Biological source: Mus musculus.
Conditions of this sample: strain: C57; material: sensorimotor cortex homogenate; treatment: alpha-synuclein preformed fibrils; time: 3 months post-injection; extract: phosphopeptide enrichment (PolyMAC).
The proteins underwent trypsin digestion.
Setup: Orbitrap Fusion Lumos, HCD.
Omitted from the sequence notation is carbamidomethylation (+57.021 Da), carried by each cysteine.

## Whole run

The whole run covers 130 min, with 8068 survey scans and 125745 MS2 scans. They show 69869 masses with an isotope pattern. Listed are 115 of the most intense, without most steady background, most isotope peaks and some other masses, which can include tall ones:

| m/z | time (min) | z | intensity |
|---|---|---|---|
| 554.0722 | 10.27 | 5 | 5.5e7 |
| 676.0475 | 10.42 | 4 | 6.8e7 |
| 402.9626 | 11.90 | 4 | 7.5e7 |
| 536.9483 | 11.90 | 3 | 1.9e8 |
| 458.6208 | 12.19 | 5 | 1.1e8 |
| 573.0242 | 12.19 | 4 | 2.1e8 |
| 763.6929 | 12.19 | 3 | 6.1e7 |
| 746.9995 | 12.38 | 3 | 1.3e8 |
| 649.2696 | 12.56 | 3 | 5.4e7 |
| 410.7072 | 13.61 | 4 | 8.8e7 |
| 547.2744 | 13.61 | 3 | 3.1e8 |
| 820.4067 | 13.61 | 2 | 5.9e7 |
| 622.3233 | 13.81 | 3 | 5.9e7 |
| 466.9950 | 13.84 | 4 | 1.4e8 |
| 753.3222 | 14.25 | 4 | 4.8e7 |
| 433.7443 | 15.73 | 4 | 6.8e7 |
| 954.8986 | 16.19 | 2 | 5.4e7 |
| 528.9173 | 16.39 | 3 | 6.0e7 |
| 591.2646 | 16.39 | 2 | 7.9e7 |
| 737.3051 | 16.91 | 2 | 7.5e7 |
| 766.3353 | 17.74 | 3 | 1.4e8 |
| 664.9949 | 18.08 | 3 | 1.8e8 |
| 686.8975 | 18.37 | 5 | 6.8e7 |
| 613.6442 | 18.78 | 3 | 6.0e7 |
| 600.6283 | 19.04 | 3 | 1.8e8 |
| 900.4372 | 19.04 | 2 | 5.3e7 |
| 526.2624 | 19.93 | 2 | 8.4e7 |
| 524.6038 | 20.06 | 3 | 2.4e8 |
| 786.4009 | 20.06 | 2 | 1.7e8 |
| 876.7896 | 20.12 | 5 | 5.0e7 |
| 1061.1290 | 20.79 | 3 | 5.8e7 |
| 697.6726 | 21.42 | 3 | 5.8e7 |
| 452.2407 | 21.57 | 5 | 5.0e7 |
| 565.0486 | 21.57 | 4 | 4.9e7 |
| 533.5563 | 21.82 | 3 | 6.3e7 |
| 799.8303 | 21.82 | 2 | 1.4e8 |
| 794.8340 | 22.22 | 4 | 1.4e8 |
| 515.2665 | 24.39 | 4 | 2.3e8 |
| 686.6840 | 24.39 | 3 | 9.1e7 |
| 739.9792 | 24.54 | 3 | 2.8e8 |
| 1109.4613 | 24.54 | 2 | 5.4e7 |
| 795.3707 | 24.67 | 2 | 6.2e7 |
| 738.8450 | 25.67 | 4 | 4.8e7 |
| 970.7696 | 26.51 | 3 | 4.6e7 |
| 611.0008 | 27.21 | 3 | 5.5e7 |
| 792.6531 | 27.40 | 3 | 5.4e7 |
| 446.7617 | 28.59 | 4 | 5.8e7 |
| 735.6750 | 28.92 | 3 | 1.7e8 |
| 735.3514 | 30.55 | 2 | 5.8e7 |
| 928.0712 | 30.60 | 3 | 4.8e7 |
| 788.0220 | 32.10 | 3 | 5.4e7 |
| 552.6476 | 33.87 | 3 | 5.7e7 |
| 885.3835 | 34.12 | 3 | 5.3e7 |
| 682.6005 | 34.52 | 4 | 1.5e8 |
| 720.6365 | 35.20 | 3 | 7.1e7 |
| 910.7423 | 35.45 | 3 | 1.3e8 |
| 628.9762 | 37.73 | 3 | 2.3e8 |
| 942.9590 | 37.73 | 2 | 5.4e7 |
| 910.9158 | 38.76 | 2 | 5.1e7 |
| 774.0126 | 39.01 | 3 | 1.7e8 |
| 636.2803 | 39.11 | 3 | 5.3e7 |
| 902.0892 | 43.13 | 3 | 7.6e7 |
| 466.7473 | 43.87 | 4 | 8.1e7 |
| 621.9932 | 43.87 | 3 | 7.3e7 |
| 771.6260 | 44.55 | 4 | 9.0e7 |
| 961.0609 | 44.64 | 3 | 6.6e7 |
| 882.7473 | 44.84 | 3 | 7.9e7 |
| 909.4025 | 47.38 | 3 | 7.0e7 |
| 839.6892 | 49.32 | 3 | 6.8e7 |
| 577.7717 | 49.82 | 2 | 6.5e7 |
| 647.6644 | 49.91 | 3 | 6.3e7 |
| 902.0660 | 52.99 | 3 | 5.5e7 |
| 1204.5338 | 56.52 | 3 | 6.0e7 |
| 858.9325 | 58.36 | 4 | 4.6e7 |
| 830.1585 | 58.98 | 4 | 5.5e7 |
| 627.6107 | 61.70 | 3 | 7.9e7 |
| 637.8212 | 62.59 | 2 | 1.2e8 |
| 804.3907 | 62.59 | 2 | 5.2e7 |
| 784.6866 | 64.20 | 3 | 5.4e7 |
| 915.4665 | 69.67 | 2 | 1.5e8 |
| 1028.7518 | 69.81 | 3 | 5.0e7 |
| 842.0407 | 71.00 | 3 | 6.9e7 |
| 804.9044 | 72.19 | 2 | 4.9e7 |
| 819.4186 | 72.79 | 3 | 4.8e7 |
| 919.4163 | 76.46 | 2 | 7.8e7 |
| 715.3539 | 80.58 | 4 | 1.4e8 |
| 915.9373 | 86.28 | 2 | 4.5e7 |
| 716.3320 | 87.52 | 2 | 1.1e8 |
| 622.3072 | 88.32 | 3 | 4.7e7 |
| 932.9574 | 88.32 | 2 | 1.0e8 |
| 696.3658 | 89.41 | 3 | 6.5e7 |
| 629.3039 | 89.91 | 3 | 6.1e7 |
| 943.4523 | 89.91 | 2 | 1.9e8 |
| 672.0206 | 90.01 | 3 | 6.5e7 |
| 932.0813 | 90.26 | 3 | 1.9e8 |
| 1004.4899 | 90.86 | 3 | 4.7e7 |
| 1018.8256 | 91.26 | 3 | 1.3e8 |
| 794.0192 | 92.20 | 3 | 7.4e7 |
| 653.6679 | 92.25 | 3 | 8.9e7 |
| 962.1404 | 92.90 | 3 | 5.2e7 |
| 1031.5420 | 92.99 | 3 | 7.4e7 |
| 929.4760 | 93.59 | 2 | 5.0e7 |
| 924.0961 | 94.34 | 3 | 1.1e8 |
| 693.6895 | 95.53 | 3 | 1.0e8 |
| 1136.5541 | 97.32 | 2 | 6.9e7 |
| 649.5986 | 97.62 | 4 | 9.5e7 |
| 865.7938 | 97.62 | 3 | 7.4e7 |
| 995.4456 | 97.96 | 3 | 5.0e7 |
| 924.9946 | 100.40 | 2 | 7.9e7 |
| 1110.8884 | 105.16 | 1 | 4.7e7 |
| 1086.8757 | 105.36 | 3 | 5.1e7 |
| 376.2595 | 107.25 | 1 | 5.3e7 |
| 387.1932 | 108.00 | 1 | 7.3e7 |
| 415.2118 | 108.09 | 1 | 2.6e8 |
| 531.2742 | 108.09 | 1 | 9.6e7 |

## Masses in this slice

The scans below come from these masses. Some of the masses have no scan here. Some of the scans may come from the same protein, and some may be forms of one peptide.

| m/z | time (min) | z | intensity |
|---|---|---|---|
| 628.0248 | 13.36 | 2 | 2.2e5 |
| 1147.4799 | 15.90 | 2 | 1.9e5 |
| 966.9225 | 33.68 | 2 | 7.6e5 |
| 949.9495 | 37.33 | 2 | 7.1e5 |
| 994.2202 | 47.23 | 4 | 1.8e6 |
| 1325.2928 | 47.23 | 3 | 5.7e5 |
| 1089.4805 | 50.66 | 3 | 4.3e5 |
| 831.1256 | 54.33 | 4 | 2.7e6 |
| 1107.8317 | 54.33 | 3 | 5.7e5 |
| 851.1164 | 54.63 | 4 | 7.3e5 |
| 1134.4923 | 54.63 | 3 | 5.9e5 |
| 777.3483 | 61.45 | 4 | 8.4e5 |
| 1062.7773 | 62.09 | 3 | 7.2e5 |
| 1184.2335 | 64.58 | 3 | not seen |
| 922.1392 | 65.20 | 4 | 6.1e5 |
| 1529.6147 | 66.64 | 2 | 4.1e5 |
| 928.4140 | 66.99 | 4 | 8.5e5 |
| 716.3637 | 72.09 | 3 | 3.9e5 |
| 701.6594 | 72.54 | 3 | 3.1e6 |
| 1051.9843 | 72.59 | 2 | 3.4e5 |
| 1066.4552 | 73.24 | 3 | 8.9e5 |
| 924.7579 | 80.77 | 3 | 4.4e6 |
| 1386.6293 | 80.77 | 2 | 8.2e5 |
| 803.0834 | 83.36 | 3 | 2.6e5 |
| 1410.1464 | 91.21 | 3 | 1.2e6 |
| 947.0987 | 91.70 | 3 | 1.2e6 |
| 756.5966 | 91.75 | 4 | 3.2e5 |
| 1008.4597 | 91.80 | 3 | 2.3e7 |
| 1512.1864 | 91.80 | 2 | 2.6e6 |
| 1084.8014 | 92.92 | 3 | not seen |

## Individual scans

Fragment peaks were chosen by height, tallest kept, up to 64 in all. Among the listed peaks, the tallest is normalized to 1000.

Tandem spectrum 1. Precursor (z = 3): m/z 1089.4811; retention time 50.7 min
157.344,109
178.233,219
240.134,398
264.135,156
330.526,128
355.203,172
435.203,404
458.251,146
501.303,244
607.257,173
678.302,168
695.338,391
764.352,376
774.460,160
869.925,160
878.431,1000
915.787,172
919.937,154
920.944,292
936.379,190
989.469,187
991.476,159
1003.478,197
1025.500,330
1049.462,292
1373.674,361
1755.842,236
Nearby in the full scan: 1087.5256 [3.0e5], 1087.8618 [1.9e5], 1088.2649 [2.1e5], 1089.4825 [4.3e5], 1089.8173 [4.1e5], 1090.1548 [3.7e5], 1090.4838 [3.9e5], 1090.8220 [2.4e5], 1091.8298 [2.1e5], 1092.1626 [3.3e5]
Possible identities:
1. EKS[Phospho]PPDQSAVPNT[Phospho]PPSTPVKLEEAGDGCAK: 65%
2. EKSPPDQS[Phospho]AVPNT[Phospho]PPSTPVKLEEAGDGCAK: 20%
3. another sequence or form: 15%
Positional isomers that this scan does not fully resolve.
Fragment ions (top candidate): y17^2+ at 878.431, y4 at 435.203, b2-18 at 240.134, b7-98 at 764.352, y13 at 1373.674, y20-98^2+ at 1025.500, y10 at 1049.462, y17 at 1755.842, y9 at 936.379, y6 at 607.257, y17-17^2+ at 869.925, y18-98^2+ at 919.937

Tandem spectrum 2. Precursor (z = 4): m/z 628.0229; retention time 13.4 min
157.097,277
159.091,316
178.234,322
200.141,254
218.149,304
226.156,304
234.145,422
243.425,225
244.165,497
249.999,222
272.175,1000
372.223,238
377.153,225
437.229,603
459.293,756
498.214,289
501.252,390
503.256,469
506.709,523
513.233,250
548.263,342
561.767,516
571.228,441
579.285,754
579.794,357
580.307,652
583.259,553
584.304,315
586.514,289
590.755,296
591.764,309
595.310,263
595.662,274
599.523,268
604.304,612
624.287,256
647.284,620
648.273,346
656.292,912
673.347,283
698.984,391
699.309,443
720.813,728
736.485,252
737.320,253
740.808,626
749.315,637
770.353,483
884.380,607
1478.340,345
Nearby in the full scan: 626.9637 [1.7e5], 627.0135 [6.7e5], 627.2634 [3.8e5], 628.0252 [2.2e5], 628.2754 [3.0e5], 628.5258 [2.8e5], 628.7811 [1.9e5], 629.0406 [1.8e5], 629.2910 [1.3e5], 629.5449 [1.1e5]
Possible identities:
1. WLHSGRGDDASEEGQNGSS[Phospho]PKSK: 85%
2. WLHSGRGDDASEEGQNGS[Phospho]SPKSK: 10%
Positional isomers that this scan does not fully resolve.
Fragment ions (top candidate): a2 at 272.175, b12^2+ at 656.292, y4 at 459.293, b13^2+ at 720.813, b14^2+ at 749.315, b14-17^2+ at 740.808, b12-18^2+ at 647.284, y8 at 884.380, b3 at 437.229, b11-17^2+ at 583.259, y7 at 770.353, y2 at 234.145, b10^2+ at 548.263, imm. W at 159.091, b11^2+ at 591.764, internal PK at 226.156, y11-18^2+ at 590.755, y9-17^2+ at 498.214, y21^3+ at 737.320

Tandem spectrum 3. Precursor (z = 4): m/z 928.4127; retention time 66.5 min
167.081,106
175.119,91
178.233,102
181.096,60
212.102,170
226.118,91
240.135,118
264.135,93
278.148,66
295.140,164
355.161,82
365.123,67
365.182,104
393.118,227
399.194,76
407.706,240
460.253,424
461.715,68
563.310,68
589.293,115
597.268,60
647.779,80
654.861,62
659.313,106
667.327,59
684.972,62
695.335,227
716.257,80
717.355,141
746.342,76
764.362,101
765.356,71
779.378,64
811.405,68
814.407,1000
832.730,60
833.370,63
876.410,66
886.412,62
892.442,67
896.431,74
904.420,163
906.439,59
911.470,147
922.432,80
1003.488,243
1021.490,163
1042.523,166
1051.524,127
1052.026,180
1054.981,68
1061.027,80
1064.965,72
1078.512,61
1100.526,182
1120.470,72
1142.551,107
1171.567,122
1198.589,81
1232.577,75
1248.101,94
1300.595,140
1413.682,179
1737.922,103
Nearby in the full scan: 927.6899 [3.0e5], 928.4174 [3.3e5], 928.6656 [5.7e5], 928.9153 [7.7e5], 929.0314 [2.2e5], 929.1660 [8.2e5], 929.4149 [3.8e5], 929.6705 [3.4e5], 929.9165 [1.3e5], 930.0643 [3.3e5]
Possible identities:
1. EKS[Phospho]PPDQSAVPNT[Phospho]PPST[Phospho]PVKLEEDLPQEPTSR: 50%
2. EKS[Phospho]PPDQSAVPNT[Phospho]PPS[Phospho]TPVKLEEDLPQEPTSR: 25%
3. EKSPPDQS[Phospho]AVPNT[Phospho]PPST[Phospho]PVKLEEDLPQEPTSR: 10%
4. EKS[Phospho]PPDQSAVPNTPPS[Phospho]T[Phospho]PVKLEEDLPQEPTSR: 5%
Positional isomers that this scan does not fully resolve.
Fragment ions (top candidate): y7 at 814.407, y4 at 460.253, y17^2+ at 1003.488, y7^2+ at 407.706, internal PNT[Phospho] at 393.118, y19^2+ at 1100.526, y19-98^2+ M+1 at 1052.026, y12 at 1413.682, internal PN at 212.102, y9 at 1042.523, b10-98 at 1021.490, y6 at 717.355, y11 at 1300.595, y19-98^2+ at 1051.524, y10 at 1171.567, b2-18 at 240.135, y5 at 589.293, y15 at 1737.922, b7-98 at 764.362, internal PQ at 226.118, y1 at 175.119, internal PQE at 355.161, b9-98 at 922.432, b6-18 at 716.257, y7-17^2+ at 399.194, b12-98 at 1232.577, b9-98^2+ at 461.715

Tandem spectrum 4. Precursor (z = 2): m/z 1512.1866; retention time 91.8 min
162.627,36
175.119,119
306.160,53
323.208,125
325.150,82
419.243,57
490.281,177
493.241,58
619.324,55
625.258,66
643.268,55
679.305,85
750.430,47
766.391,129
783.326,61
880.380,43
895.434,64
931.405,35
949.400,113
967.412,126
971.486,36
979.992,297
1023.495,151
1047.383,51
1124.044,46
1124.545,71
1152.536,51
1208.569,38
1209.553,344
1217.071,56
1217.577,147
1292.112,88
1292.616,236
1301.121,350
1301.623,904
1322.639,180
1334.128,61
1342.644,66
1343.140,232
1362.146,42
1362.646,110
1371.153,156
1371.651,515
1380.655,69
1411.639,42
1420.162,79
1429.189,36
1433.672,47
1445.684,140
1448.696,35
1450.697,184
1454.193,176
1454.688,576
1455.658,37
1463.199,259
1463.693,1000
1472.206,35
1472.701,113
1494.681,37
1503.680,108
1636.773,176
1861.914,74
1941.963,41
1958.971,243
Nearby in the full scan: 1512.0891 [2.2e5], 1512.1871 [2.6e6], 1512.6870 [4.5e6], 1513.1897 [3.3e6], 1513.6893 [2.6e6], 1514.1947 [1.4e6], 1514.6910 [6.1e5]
Possible identities:
1. SPGT[Phospho]PAGEGSGSPPKWQIGEQEFEALMR: 90%
2. S[Phospho]PGTPAGEGSGSPPKWQIGEQEFEALMR: 5%
Positional isomers that this scan does not fully resolve.
Fragment ions (top candidate): y24^2+ M+1 at 1301.623, y24^2+ at 1301.121, y10 at 1209.553, y16^2+ at 979.992, precursor-98^2+ at 1463.199, y16 at 1958.971, y24-17^2+ at 1292.616, y12 at 1450.697, y11 at 1322.639, y4 at 490.281, y13 at 1636.773, y26-98^2+ at 1371.153, y8 at 1023.495, y22^2+ M+1 at 1217.577, y6 at 766.391, b12-98 at 967.412, internal PPK at 323.208, y1 at 175.119, precursor-17^2+ at 1503.680, y24-18^2+ at 1292.112, b8-98 at 679.305, b4-98 at 325.150, y15 at 1861.914, y20^2+ M+1 at 1124.545, y25-98^2+ at 1342.644, y7 at 895.434, b6-98 at 493.241, y3 at 419.243, y22^2+ at 1217.071, y5 at 619.324, y2 at 306.160, y9 at 1152.536, b12-18 at 1047.383, internal PPKWQI at 750.430, y12-17 at 1433.672, y20^2+ at 1124.044, b11-98 at 880.380, y26-17^2+ at 1411.639, y16-17 at 1941.963, y22-17^2+ at 1208.569, y16-17^2+ at 971.486

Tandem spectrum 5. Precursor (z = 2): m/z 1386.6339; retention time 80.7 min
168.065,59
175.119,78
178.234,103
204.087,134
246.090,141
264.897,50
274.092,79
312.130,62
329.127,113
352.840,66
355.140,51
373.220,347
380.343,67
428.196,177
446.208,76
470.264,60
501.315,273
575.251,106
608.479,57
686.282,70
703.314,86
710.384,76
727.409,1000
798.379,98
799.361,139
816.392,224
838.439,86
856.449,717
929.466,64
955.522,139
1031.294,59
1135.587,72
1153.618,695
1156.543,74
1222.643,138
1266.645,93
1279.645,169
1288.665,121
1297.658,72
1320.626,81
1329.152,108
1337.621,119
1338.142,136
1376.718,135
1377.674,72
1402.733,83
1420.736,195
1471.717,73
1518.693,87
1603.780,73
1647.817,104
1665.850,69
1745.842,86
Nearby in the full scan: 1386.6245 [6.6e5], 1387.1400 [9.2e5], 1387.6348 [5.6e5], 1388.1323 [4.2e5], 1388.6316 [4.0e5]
Possible identities:
1. NMTVEQLLTGS[Phospho]PTS[Phospho]PTVEPEKPTR: 85%
2. NMTVEQLLT[Phospho]GSPTS[Phospho]PTVEPEKPTR: 15%
Positional isomers that this scan does not fully resolve.
Fragment ions (top candidate): y6 at 727.409, y7 at 856.449, y10 at 1153.618, y3 at 373.220, y4 at 501.315, b7 at 816.392, y13-98 at 1420.736, b4-18 at 428.196, b2 at 246.090, b7-17 at 799.361, y8 at 955.522, y11-98 at 1222.643, b3-18 at 329.127, b5 at 575.251, b7-18 at 798.379, y7-18 at 838.439, b6 at 703.314, y11 at 1320.626, y1 at 175.119, y6-17 at 710.384, b4 at 446.208, b6-17 at 686.282, b8 at 929.466, internal VEQL at 470.264

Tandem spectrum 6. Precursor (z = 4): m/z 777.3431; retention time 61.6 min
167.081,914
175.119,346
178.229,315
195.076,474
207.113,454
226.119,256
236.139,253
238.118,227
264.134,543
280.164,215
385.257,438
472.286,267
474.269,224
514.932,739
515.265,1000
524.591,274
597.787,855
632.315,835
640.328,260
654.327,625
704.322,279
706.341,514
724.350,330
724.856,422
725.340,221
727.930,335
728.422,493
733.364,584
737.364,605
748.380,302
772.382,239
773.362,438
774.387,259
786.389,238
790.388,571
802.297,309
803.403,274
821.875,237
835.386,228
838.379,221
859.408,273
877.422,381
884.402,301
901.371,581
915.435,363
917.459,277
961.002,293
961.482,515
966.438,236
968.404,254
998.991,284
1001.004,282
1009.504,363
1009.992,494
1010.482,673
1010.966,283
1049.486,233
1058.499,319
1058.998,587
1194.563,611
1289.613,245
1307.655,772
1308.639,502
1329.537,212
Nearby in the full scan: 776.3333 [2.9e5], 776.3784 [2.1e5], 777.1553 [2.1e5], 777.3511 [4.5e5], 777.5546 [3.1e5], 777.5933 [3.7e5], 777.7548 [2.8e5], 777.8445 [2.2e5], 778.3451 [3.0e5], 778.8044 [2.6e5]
Possible identities:
1. KYS[Phospho]DVEVPASVTGHSFASDGDSGTCSPLR: 90%
Fragment ions: y5 at 632.315, y6 at 733.364, b7 at 901.371, y7 at 790.388, y3 at 385.257, y7-17 at 773.362, y8 at 877.422, y1 at 175.119, b10-98 at 1058.499, b6 at 802.297, b16-17^2+ at 884.402, b6-98 at 704.322, b7-98 at 803.403, y8-18 at 859.408, y4 at 472.286, y7-18 at 772.382, y10 at 1049.486

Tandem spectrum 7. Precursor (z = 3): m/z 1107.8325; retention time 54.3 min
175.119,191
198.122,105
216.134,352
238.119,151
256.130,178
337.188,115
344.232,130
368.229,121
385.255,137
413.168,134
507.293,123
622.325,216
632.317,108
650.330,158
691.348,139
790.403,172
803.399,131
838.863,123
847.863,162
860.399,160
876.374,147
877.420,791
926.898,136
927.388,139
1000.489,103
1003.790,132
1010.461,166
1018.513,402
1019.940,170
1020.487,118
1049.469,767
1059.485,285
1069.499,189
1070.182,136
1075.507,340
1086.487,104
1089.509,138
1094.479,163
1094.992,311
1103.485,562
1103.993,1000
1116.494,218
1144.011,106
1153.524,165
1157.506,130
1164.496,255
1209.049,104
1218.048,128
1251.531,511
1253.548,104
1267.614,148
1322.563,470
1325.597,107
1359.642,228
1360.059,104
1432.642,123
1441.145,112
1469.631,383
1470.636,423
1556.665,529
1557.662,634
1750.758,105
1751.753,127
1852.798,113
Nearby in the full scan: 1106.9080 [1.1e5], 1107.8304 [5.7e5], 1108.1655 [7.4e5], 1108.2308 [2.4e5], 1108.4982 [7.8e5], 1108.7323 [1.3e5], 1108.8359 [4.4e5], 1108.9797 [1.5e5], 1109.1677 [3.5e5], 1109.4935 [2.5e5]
Compared with scan 6, the neutral mass is about 215.13 Da heavier. The peaks in common include that scan's y1, y3, y5, y8 and y10. Moved by the same mass: that scan's b7 to 1116.494 (b9 here).
Possible identities:
1. SKKYS[Phospho]DVEVPASVTGHSFASDGDSGTCSPLR: 95%
Fragment ions: y8 at 877.420, y10 at 1049.469, y15 M+1 at 1557.662, y15 at 1556.665, y12 at 1251.531, y13 at 1322.563, y14 M+1 at 1470.636, b9-98 at 1018.513, y14 at 1469.631, b2 at 216.134, y22-17^2+ at 1094.992, y11 at 1164.496, b9 at 1116.494, y1 at 175.119, internal PAS at 256.130, y8-17 at 860.399, internal PAS-18 at 238.119, b6-98 at 691.348, y3 at 385.255, b3 at 344.232, y17 M+1 at 1751.753, b4 at 507.293, y3-17 at 368.229, y5 at 632.317, b2-18 at 198.122, y17 at 1750.758

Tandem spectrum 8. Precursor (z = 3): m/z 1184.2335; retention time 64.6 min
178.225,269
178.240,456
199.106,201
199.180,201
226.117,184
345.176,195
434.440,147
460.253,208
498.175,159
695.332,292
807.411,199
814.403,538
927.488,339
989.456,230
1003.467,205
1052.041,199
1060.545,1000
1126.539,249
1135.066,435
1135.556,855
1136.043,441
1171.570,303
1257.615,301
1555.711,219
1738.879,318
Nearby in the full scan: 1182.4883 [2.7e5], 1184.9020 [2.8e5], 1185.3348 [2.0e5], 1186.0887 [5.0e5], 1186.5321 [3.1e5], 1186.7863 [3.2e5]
Possible identities:
1. EKSPPDQSAVPNT[Phospho]PPSTPVKLEEDLPQEPTSR: 35%
2. EKSPPDQS[Phospho]AVPNTPPSTPVKLEEDLPQEPTSR: 20%
3. EKS[Phospho]PPDQSAVPNTPPSTPVKLEEDLPQEPTSR: 5%
4. another sequence or form: 40%
Positional isomers that this scan does not fully resolve.
Fragment ions (top candidate): y19^2+ at 1060.545, y7 at 814.403, y8 at 927.488, y4 at 460.253, y19-17^2+ at 1052.041, b3 at 345.176

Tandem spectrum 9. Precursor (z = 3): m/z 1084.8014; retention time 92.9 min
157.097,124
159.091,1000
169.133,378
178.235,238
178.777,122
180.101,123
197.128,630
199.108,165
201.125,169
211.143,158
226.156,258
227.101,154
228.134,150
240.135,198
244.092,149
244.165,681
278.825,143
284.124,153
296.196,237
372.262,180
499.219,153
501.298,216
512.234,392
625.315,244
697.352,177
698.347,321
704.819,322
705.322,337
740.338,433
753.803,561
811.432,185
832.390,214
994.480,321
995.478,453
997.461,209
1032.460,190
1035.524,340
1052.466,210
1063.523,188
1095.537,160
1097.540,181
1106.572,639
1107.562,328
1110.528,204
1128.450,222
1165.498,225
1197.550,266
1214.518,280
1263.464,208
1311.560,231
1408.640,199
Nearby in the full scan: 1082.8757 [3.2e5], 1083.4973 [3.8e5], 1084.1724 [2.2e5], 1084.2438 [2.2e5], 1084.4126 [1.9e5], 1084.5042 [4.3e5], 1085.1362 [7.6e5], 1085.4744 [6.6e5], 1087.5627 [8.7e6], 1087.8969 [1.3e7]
Possible identities:
1. VPVPEGLDLDAWINEPPS[Phospho]DS[Phospho]ESEDEKPK: 65%
2. VPVPEGLDLDAWINEPPS[Phospho]DSES[Phospho]EDEKPK: 20%
3. VPVPEGLDLDAWINEPPSDS[Phospho]ES[Phospho]EDEKPK: 5%
Positional isomers that this scan does not fully resolve.
Fragment ions (top candidate): imm. W at 159.091, y2 at 244.165, b11 at 1106.572, b2 at 197.128, y13-98^2+ at 753.803, internal PEGLD at 512.234, a2 at 169.133, b10 at 1035.524, y2-18 at 226.156, internal PEGLDL at 625.315, b3 at 296.196, y9 at 1128.450, y4 at 501.298, y7 at 832.390, y3 at 372.262, internal PEG at 284.124

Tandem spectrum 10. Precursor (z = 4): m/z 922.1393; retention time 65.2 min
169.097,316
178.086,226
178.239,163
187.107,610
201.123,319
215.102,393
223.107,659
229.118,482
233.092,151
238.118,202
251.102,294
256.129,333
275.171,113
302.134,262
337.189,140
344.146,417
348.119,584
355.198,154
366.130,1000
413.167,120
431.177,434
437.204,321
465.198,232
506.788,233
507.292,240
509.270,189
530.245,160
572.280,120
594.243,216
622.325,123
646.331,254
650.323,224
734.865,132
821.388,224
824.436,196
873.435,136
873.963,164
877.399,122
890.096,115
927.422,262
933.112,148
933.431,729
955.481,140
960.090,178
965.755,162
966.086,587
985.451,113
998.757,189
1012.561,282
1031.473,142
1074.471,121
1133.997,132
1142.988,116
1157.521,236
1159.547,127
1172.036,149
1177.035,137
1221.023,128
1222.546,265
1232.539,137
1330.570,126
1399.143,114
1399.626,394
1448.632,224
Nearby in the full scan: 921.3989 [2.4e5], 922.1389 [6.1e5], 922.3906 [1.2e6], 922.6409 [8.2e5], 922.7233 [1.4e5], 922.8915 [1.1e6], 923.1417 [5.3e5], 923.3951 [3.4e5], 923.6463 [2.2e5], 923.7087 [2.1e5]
Possible identities:
1. YSDVEVPAS[Phospho]VTGHSFAS[Phospho]DGDSGTCSPLRHSFQK: 10%
2. YSDVEVPASVTGHS[Phospho]FAS[Phospho]DGDSGTCSPLRHSFQK: 10%
3. YSDVEVPASVTGHSFAS[Phospho]DGDSGTCS[Phospho]PLRHSFQK: 5%
4. YSDVEVPAS[Phospho]VTGHSFASDGDSGTCS[Phospho]PLRHSFQK: 5%
5. another sequence or form: 70%
Positional isomers that this scan does not fully resolve.
Fragment ions (top candidate): b3 at 366.130, a2 at 223.107, b3-18 at 348.119, internal SDVE at 431.177, internal DVE at 344.146, a4 at 437.204, b2 at 251.102, y8 at 1012.561, internal SDV at 302.134, y5 at 646.331, y8^2+ M+1 at 507.292, y8^2+ at 506.788, b4 at 465.198, b5 at 594.243, y4 at 509.270, b2-18 at 233.092, y2 at 275.171

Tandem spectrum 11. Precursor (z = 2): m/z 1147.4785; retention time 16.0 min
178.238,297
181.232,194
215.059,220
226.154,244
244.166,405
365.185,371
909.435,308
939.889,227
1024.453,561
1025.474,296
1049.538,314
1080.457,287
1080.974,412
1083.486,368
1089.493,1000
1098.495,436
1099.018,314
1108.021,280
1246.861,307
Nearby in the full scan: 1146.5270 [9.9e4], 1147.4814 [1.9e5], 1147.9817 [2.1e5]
Possible identities:
1. WLHSGRGDDASEEGQNGSS[Phospho]PK: 50%
2. another sequence or form: 50%
Fragment ions: b9 at 1024.453, precursor-98^2+ at 1098.495, y2 at 244.166, b8 at 909.435, y2-18 at 226.154

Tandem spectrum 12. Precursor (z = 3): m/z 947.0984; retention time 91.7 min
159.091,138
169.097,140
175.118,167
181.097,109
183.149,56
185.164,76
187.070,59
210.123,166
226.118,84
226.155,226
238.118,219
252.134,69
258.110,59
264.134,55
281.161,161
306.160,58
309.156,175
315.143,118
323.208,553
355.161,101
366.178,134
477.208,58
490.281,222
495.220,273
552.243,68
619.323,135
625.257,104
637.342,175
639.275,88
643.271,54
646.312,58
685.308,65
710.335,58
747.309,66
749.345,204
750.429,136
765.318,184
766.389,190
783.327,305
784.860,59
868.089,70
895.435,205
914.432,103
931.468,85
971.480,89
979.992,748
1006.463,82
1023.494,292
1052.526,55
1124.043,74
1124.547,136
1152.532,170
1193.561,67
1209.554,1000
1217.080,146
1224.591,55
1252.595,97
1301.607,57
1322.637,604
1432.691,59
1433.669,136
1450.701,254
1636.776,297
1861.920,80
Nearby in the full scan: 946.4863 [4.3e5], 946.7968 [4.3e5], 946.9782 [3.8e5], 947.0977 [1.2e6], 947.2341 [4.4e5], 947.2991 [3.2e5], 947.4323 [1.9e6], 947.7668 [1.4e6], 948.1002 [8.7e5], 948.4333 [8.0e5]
Compared with scan 4, the neutral mass is about 184.09 Da lighter. Recurring here: scan 4's y10, y11, y12, y13, y15, y16^2+, y20^2+ and y22^2+.
Possible identities:
1. GT[Phospho]PAGEGSGSPPKWQIGEQEFEALMR: 99%
Fragment ions: y10 at 1209.554, y16^2+ at 979.992, y11 at 1322.637, internal PPK at 323.208, b10-98 at 783.327, y13 at 1636.776, y8 at 1023.494, b6-98 at 495.220, y12 at 1450.701, internal PK at 226.155, y4 at 490.281, b3-98 at 238.118, y7 at 895.435, y6 at 766.389, b4-98 at 309.156, internal PPKWQ at 637.342, y9 at 1152.532, y1 at 175.118, y3^2+ at 210.123, y22^2+ at 1217.080, internal PA at 169.097, imm. W at 159.091, internal PPKWQI at 750.429, y20^2+ M+1 at 1124.547, y12-17 at 1433.669, y5 at 619.323, b5-98 at 366.178, internal WQ at 315.143, precursor-98^3+ at 914.432, internal PAGE at 355.161, y23^2+ at 1252.595, y16-17^2+ at 971.480, b8-98 at 639.275, y15^2+ at 931.468, internal PAG at 226.118, y8-17 at 1006.463, y15 at 1861.920, y20^2+ at 1124.043, b7-98 at 552.243, internal EQ at 258.110, internal GE at 187.070, y12-18 at 1432.691, y2 at 306.160, b14-98^2+ at 646.312, b15-98^2+ at 710.335

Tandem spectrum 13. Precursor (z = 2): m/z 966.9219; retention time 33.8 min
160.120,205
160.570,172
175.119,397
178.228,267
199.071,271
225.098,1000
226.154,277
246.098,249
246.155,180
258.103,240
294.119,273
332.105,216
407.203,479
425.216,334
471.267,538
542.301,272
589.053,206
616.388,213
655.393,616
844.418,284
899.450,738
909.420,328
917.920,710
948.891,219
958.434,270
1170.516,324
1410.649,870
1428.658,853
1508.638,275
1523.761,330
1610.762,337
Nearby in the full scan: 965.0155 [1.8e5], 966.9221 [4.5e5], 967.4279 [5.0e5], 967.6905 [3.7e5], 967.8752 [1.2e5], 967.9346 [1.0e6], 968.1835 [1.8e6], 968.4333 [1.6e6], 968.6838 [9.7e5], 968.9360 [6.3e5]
Possible identities:
1. HSSLPTES[Phospho]DEDIAPAQR: 60%
2. HSSLPT[Phospho]ESDEDIAPAQR: 35%
Positional isomers that this scan does not fully resolve.
Fragment ions (top candidate): b2 at 225.098, y13-98 at 1410.649, y8 at 899.450, precursor-98^2+ at 917.920, y6 at 655.393, y4 at 471.267, b4-18 at 407.203, y1 at 175.119, y15-98 at 1610.762, b4 at 425.216, y14-98 at 1523.761, y13 at 1508.638, b3-18 at 294.119, y5 at 542.301

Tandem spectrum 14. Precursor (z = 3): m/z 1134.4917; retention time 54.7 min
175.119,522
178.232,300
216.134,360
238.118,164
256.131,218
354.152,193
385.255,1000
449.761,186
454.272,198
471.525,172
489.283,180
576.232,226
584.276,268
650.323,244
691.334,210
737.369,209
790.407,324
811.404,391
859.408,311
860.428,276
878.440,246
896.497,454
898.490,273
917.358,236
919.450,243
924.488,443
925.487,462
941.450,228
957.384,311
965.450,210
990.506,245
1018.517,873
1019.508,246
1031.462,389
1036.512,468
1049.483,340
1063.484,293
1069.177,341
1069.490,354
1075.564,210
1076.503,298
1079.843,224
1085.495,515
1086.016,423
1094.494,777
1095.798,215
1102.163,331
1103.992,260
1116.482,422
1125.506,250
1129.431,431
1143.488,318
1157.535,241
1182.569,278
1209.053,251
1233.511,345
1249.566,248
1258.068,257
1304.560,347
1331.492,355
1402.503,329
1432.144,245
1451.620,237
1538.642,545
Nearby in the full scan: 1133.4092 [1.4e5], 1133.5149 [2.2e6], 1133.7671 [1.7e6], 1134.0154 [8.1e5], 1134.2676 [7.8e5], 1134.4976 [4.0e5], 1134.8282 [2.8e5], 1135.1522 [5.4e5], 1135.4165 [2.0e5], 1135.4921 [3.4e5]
Against scan 7, this peptide measures about 79.98 Da heavier. Shared peaks include scan 7's b2, y1 and y3. Moved by the same mass: that scan's y8 to 957.384, y10 to 1129.431, y12 to 1331.492.
Possible identities:
1. SKKYS[Phospho]DVEVPASVTGHSFASDGDSGTCS[Phospho]PLR: 65%
2. S[Phospho]KKYSDVEVPASVTGHSFASDGDSGTCS[Phospho]PLR: 25%
Positional isomers that this scan does not fully resolve.
Fragment ions (top candidate): y3 at 385.255, b9-98 at 1018.517, y22-98^2+ at 1094.494, y15-98 at 1538.642, y1 at 175.119, y10 at 1129.431, y10-98 at 1031.462, b2 at 216.134, y12 at 1331.492, y13-98 at 1304.560, y12-98 at 1233.511, b7-98 at 790.407, y8-98 at 859.408, y8 at 957.384, y25-98^2+ at 1258.068, b8-98 at 919.450, y14-98 at 1451.620, internal PAS at 256.131, b6-98 at 691.334, y4-98 at 454.272, b4-18 at 489.283, internal PAS-18 at 238.118

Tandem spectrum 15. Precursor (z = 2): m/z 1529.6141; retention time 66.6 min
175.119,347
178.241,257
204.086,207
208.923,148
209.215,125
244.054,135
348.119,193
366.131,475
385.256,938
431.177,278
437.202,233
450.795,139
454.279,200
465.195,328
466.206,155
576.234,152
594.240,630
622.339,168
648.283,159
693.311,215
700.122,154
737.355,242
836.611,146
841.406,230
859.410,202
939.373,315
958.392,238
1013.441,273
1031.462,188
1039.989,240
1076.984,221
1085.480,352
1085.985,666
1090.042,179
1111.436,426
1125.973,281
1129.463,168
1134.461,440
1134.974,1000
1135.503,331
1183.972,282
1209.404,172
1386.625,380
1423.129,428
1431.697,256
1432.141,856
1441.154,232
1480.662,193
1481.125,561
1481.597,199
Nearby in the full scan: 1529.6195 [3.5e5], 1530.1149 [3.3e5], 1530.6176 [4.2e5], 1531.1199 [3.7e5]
Possible identities:
1. YSDVEVPASVTGHSFASDGDS[Phospho]GTCS[Phospho]PLR: 65%
2. YSDVEVPASVTGHSFASDGDSGT[Phospho]CS[Phospho]PLR: 10%
3. YSDVEVPASVTGHS[Phospho]FASDGDSGTCS[Phospho]PLR: 5%
4. another sequence or form: 20%
Positional isomers that this scan does not fully resolve.
Fragment ions (top candidate): y3 at 385.256, b5 at 594.240, b3 at 366.131, y22-98^2+ at 1134.461, y10-98 at 1111.436, y1 at 175.119, b4 at 465.195, y8-98 at 939.373, internal SDVE at 431.177, a4 at 437.202, b6 at 693.311, y4-98 at 454.279, b3-18 at 348.119, y10 at 1209.404, b5-18 at 576.234

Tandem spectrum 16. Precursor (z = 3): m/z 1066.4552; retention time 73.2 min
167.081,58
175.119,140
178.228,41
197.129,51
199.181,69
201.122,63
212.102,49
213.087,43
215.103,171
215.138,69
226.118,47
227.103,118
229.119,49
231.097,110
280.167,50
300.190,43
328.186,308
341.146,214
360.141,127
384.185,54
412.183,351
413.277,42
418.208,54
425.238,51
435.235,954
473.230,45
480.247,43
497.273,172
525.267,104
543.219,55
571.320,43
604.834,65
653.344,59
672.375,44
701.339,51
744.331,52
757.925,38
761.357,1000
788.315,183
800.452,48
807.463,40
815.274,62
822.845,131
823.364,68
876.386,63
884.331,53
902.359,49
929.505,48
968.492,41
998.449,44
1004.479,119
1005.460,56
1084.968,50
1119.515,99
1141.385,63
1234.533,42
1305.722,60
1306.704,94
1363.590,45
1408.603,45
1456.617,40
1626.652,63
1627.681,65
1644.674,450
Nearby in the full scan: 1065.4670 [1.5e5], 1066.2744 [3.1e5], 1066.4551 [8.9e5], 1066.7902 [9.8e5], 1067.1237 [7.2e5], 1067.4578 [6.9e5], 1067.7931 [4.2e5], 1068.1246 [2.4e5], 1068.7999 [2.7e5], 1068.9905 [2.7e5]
Possible identities:
1. VDIITEEMPENALPS[Phospho]DEDDKDPNDPYR: 90%
Fragment ions: y6 at 761.357, y3 at 435.235, y14-98 at 1644.674, internal PENA at 412.183, b3 at 328.186, internal PEN at 341.146, b2 at 215.103, y1 at 175.119, y14-98^2+ at 822.845, internal TEE at 360.141, y8 at 1004.479, internal PE at 227.103, internal TE at 231.097, internal PENAL at 525.267, y9 at 1119.515, internal IT at 215.138, y7 at 876.386, internal DI-28 at 201.122, y3-17 at 418.208, y6-17 at 744.331, internal IT-18 at 197.129, y19-98^2+ at 1084.968, internal DI at 229.119, internal PN at 212.102, internal DP at 213.087, a3 at 300.190, y10 at 1234.533

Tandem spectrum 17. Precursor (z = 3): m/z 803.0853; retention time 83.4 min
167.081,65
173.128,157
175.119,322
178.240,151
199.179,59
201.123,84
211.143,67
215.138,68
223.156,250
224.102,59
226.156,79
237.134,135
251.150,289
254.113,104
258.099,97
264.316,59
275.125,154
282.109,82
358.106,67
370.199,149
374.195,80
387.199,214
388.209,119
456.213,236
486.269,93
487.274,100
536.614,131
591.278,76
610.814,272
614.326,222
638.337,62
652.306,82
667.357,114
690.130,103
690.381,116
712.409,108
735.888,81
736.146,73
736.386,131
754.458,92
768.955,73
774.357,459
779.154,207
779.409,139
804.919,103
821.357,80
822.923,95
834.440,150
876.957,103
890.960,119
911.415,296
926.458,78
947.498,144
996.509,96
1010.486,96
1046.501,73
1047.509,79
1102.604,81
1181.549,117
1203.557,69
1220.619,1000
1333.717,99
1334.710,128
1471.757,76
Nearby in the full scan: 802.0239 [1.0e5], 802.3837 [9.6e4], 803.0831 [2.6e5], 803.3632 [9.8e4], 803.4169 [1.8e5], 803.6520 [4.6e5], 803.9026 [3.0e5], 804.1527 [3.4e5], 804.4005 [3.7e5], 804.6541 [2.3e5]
Possible identities: not identified

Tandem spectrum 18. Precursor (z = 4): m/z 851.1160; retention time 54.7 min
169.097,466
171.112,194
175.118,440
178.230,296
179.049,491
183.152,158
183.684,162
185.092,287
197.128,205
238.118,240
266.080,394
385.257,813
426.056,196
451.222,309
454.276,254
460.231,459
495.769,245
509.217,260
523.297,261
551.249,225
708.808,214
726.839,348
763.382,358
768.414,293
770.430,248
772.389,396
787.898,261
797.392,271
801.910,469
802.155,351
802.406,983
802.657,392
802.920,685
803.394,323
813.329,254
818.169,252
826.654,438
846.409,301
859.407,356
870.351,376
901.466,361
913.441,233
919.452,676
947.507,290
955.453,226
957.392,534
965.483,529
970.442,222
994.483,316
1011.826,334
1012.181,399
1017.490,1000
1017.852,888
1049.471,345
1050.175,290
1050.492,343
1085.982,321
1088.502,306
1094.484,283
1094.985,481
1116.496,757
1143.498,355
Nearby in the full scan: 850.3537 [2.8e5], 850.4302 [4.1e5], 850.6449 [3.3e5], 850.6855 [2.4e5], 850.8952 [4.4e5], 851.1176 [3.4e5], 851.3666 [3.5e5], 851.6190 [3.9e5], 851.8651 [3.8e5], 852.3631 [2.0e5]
Relative to scan 7, this peptide measures about 79.96 Da heavier. Shared peaks include that scan's b9, y1 and y3. Shifted by that mass: that scan's y8 to 957.392.
Possible identities:
1. SKKYS[Phospho]DVEVPASVTGHSFASDGDSGTCS[Phospho]PLR: 50%
2. S[Phospho]KKYSDVEVPASVTGHSFASDGDSGTCS[Phospho]PLR: 35%
3. another sequence or form: 15%
Positional isomers that this scan does not fully resolve.
Fragment ions (top candidate): y3 at 385.257, b9 at 1116.496, b8-98 at 919.452, y8 at 957.392, y22-98^2+ M+1 at 1094.985, b8-98^2+ at 460.231, y1 at 175.118, y7 at 870.351, y8-98 at 859.407, b13-18^2+ at 726.839, a9 at 1088.502, y22-98^2+ at 1094.484, b8^2+ at 509.217, y4-98 at 454.276, y6 at 813.329

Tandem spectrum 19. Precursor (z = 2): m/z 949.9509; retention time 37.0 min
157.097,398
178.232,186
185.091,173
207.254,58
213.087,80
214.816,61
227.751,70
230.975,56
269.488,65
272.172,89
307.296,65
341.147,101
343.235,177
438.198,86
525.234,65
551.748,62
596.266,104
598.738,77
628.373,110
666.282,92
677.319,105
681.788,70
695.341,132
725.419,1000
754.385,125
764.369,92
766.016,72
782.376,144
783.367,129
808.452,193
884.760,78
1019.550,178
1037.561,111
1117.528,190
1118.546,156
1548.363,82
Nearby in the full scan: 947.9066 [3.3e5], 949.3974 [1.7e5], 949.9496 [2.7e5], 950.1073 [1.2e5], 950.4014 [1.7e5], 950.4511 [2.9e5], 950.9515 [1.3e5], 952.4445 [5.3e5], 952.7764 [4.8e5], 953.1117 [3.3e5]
Possible identities:
1. SPPDQSAVPNT[Phospho]PPSTPVK: 90%
Fragment ions: y7 at 725.419, a2 at 157.097, y8-98 at 808.452, y10 at 1117.528, y10-98 at 1019.550, y3 at 343.235, b2 at 185.091, b8 at 782.376, y6 at 628.373, internal PPDQSA at 596.266, internal PDQ at 341.147, b8-18 at 764.369, b7-17 at 666.282, internal PPDQ at 438.198, internal PD at 213.087, b5 at 525.234

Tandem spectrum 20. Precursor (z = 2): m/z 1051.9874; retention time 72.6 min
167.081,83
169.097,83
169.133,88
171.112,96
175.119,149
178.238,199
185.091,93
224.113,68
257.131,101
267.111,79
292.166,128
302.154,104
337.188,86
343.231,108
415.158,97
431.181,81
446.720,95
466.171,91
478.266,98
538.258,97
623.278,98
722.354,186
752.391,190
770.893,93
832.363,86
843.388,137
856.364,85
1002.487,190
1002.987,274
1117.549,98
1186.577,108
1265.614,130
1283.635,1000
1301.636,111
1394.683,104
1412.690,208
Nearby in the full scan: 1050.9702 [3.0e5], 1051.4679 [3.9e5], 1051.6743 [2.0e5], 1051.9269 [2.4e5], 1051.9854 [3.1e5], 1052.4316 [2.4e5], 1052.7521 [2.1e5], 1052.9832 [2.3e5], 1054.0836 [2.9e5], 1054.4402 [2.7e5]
Possible identities:
1. VAMYKEPS[Phospho]LHDLTEFSR: 98%
Fragment ions: y11-98 at 1283.635, precursor-98^2+ at 1002.987, y12-98 at 1412.690, y6 at 752.391, b6 at 722.354, y1 at 175.119, internal YK at 292.166, y10-98 at 1186.577, b3 at 302.154, y9 at 1117.549, y4 at 538.258, b2 at 171.112, y13-98^2+ at 770.893

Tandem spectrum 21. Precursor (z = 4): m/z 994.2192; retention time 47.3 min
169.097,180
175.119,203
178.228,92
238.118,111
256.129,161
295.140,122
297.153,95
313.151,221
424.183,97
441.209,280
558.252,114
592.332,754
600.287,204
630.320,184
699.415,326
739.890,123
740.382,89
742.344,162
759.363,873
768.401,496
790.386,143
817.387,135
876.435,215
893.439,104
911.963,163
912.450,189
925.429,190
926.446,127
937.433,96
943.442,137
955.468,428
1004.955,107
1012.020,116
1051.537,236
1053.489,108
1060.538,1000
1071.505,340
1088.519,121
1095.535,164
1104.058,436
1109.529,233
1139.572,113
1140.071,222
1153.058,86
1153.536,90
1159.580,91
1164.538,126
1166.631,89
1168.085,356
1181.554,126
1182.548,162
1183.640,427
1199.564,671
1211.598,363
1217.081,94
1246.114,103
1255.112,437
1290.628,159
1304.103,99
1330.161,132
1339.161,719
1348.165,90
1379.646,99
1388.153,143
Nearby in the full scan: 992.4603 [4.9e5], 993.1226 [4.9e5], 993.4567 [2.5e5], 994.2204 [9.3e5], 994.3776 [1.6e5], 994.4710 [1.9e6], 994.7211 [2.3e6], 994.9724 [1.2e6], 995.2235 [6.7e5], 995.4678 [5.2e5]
Possible identities:
1. KANSTQEPSQQPASSGASPLSASEGPES[Phospho]PGSSRPSVAGLR: 99%
Fragment ions: y22-98^2+ at 1060.538, b7 at 759.363, y12^2+ at 592.332, y29-98^2+ at 1339.161, b11 at 1199.564, y16-98^2+ at 768.401, y27-98^2+ at 1255.112, y23-98^2+ at 1104.058, y20-98^2+ at 955.468, y12 at 1183.640, y26-98^2+ at 1211.598, y25-98^2+ at 1168.085, b10 at 1071.505, y7 at 699.415, internal PSQQ at 441.209, y22^2+ at 1109.529, y24-98^2+ M+1 at 1140.071, internal PSQ at 313.151, y18-98^2+ at 876.435, b11^2+ at 600.287, y1 at 175.119, y18^2+ at 925.429, b6 at 630.320, internal PA at 169.097, y19-98^2+ at 911.963, b7-17 at 742.344, b11-17 at 1182.548, internal PAS at 256.129, y28-98^2+ at 1290.628, y29^2+ at 1388.153, b9 at 943.442, y16^2+ at 817.387, b11-18 at 1181.554, y15-98^2+ at 739.890, internal PSQ-18 at 295.140, y21-98^2+ at 1012.020, y24-98^2+ at 1139.572, internal PAS-18 at 238.118, b10-18 at 1053.489, y27^2+ at 1304.103, y29-17^2+ at 1379.646, b3-17 at 297.153, y25^2+ at 1217.081, y12-17 at 1166.631, y23^2+ at 1153.058

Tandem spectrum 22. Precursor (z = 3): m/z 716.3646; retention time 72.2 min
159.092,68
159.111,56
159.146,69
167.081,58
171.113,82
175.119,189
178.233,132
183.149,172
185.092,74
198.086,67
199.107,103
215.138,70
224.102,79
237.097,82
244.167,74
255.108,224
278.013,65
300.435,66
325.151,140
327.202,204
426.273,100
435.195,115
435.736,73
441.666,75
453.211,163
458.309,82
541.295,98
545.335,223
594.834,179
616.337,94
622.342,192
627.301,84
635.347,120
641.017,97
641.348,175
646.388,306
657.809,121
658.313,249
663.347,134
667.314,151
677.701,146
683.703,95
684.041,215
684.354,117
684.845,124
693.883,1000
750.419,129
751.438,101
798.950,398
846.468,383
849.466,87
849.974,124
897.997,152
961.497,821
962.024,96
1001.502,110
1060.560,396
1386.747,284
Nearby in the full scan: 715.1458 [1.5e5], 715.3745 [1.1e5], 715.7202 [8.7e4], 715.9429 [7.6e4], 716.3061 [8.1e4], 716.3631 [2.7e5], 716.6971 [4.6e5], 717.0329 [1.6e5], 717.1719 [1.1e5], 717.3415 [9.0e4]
Possible identities:
1. GAGS[Phospho]PTPLPTKVDEATSGLIR: 99%
Fragment ions: y13^2+ at 693.883, y9 at 961.497, y15^2+ at 798.950, y10 at 1060.560, y8 at 846.468, y6 at 646.388, y13 at 1386.747, b4-98 at 255.108, y5 at 545.335, precursor-98^3+ M+1 at 684.041, internal PTK at 327.202, y1 at 175.119, y11^2+ at 594.834, b6-98 at 453.211, y17^2+ at 897.997, b8-98 at 663.347, y14^2+ at 750.419, y16^2+ M+1 at 849.974, y19-17^2+ at 1001.502, internal PT at 199.107, internal PTKV at 426.273, internal PTKVD at 541.295, precursor-98^3+ at 683.703, y16^2+ at 849.466, internal GL at 171.113, y4 at 458.309

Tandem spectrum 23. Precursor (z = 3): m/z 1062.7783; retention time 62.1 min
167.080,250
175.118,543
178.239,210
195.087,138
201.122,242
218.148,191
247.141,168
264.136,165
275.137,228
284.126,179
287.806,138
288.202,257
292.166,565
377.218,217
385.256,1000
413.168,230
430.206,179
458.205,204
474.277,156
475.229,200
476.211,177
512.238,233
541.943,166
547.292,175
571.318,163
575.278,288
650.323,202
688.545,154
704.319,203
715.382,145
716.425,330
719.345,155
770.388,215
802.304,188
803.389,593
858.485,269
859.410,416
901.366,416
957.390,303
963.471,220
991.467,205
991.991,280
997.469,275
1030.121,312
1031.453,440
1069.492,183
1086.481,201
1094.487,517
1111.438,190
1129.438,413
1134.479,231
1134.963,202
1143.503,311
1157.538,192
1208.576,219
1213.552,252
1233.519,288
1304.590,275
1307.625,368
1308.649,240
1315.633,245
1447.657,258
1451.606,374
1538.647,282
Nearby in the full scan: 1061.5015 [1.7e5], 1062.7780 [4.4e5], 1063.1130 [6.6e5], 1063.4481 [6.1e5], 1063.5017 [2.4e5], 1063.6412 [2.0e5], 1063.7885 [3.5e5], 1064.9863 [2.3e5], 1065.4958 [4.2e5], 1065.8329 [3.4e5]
Against scan 6, the neutral mass is about 79.97 Da heavier. Recurring here: that scan's b6, b7, y1 and y3. Shifted by that mass: that scan's y8 to 957.390, y10 to 1129.438.
Possible identities:
1. KYS[Phospho]DVEVPASVTGHSFASDGDSGTCS[Phospho]PLR: 80%
2. KYS[Phospho]DVEVPASVTGHSFASDGDSGT[Phospho]CSPLR: 10%
3. KYS[Phospho]DVEVPASVTGHSFASDGDS[Phospho]GTCSPLR: 10%
Positional isomers that this scan does not fully resolve.
Fragment ions (top candidate): y3 at 385.256, b7-98 at 803.389, b2 at 292.166, y1 at 175.118, y22-98^2+ at 1094.487, y10-98 at 1031.453, y8-98 at 859.410, b7 at 901.366, y10 at 1129.438, y14-98 at 1451.606, precursor-98^3+ at 1030.121, y8 at 957.390, b5-98 at 575.278, y12-98 at 1233.519, y15-98 at 1538.647, y2 at 288.202, b13-98 at 1315.633, internal VT at 201.122, y22-18^2+ at 1134.479, b2-17 at 275.137, b15-98^2+ at 770.388, b6-98 at 704.319, y22-17^2+ at 1134.963, y10-18 at 1111.438, b6 at 802.304, y8-98^2+ at 430.206, b4-98 at 476.211, internal GH at 195.087

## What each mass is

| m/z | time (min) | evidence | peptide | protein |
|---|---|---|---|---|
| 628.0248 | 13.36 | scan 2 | WLHSGRGDDASEEGQNGSS[Phospho]PKSK (site uncertain) | Add1 |
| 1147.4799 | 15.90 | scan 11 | WLHSGRGDDASEEGQNGSS[Phospho]PK (uncertain) | Add1, if the peptide is right |
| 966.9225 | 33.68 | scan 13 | HSSLPTES[Phospho]DEDIAPAQR (site uncertain) | Ap3d1 |
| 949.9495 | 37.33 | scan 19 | SPPDQSAVPNT[Phospho]PPSTPVK | Add1 |
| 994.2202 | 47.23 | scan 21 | KANSTQEPSQQPASSGASPLSASEGPES[Phospho]PGSSRPSVAGLR | Pdlim5 |
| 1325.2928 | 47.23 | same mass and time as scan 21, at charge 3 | KANSTQEPSQQPASSGASPLSASEGPES[Phospho]PGSSRPSVAGLR | Pdlim5 |
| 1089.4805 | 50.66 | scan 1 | EKS[Phospho]PPDQSAVPNT[Phospho]PPSTPVKLEEAGDGCAK (site uncertain) | a variant or close relative of Add1 |
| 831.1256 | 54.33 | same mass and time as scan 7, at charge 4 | SKKYS[Phospho]DVEVPASVTGHSFASDGDSGTCSPLR | Add1 |
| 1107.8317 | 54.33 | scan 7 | SKKYS[Phospho]DVEVPASVTGHSFASDGDSGTCSPLR | Add1 |
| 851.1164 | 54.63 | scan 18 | SKKYS[Phospho]DVEVPASVTGHSFASDGDSGTCS[Phospho]PLR (site uncertain) | Add1 |
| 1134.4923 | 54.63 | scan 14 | SKKYS[Phospho]DVEVPASVTGHSFASDGDSGTCS[Phospho]PLR (site uncertain) | Add1 |
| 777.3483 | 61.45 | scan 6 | KYS[Phospho]DVEVPASVTGHSFASDGDSGTCSPLR | Add1 |
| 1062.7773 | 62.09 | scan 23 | KYS[Phospho]DVEVPASVTGHSFASDGDSGTCS[Phospho]PLR (site uncertain) | Add1 |
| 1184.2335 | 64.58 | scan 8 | EKSPPDQSAVPNT[Phospho]PPSTPVKLEEDLPQEPTSR (only a guess) | Add1, if the peptide is right |
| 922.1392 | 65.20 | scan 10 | YSDVEVPAS[Phospho]VTGHSFAS[Phospho]DGDSGTCSPLRHSFQK (only a guess) | Add1, if the peptide is right |
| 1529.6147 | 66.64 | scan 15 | YSDVEVPASVTGHSFASDGDS[Phospho]GTCS[Phospho]PLR (site uncertain) | Add1 |
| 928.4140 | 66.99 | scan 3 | EKS[Phospho]PPDQSAVPNT[Phospho]PPST[Phospho]PVKLEEDLPQEPTSR (site uncertain) | Add1 |
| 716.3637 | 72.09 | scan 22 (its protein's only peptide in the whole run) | GAGS[Phospho]PTPLPTKVDEATSGLIR | Bicra (rests on one peptide) |
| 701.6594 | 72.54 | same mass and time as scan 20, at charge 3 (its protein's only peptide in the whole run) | VAMYKEPS[Phospho]LHDLTEFSR | Fgf13 (rests on one peptide) |
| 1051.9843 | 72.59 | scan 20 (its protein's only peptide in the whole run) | VAMYKEPS[Phospho]LHDLTEFSR | Fgf13 (rests on one peptide) |
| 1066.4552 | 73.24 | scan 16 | VDIITEEMPENALPS[Phospho]DEDDKDPNDPYR | Ap3d1 |
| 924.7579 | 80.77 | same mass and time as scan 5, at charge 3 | NMTVEQLLTGS[Phospho]PTS[Phospho]PTVEPEKPTR (site uncertain) | Ube2o |
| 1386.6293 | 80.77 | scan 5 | NMTVEQLLTGS[Phospho]PTS[Phospho]PTVEPEKPTR (site uncertain) | Ube2o |
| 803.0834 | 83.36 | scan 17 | unassigned | - |
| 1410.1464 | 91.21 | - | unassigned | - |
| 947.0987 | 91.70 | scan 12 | GT[Phospho]PAGEGSGSPPKWQIGEQEFEALMR | Add1 |
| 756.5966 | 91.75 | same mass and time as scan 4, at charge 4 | SPGT[Phospho]PAGEGSGSPPKWQIGEQEFEALMR (site uncertain) | Add1 |
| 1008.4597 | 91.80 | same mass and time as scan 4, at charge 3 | SPGT[Phospho]PAGEGSGSPPKWQIGEQEFEALMR (site uncertain) | Add1 |
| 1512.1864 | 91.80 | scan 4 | SPGT[Phospho]PAGEGSGSPPKWQIGEQEFEALMR (site uncertain) | Add1 |
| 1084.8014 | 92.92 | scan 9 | VPVPEGLDLDAWINEPPS[Phospho]DS[Phospho]ESEDEKPK (site uncertain) | Ap3d1 |

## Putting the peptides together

- Scans 1, 2, 3, 4, 6, 7, 12, 14, 15, 18, 19 and 23: 9 peptides of Alpha-adducin (Add1, Q9QYC0) or of its close relatives. Scans 8, 10 and 11 may belong here too.
- Scans 9, 13 and 16: 3 peptides of AP-3 complex subunit delta-1 (Ap3d1, O54774). These scans cover residues 615-642 and 753-796 of its 1199 residues.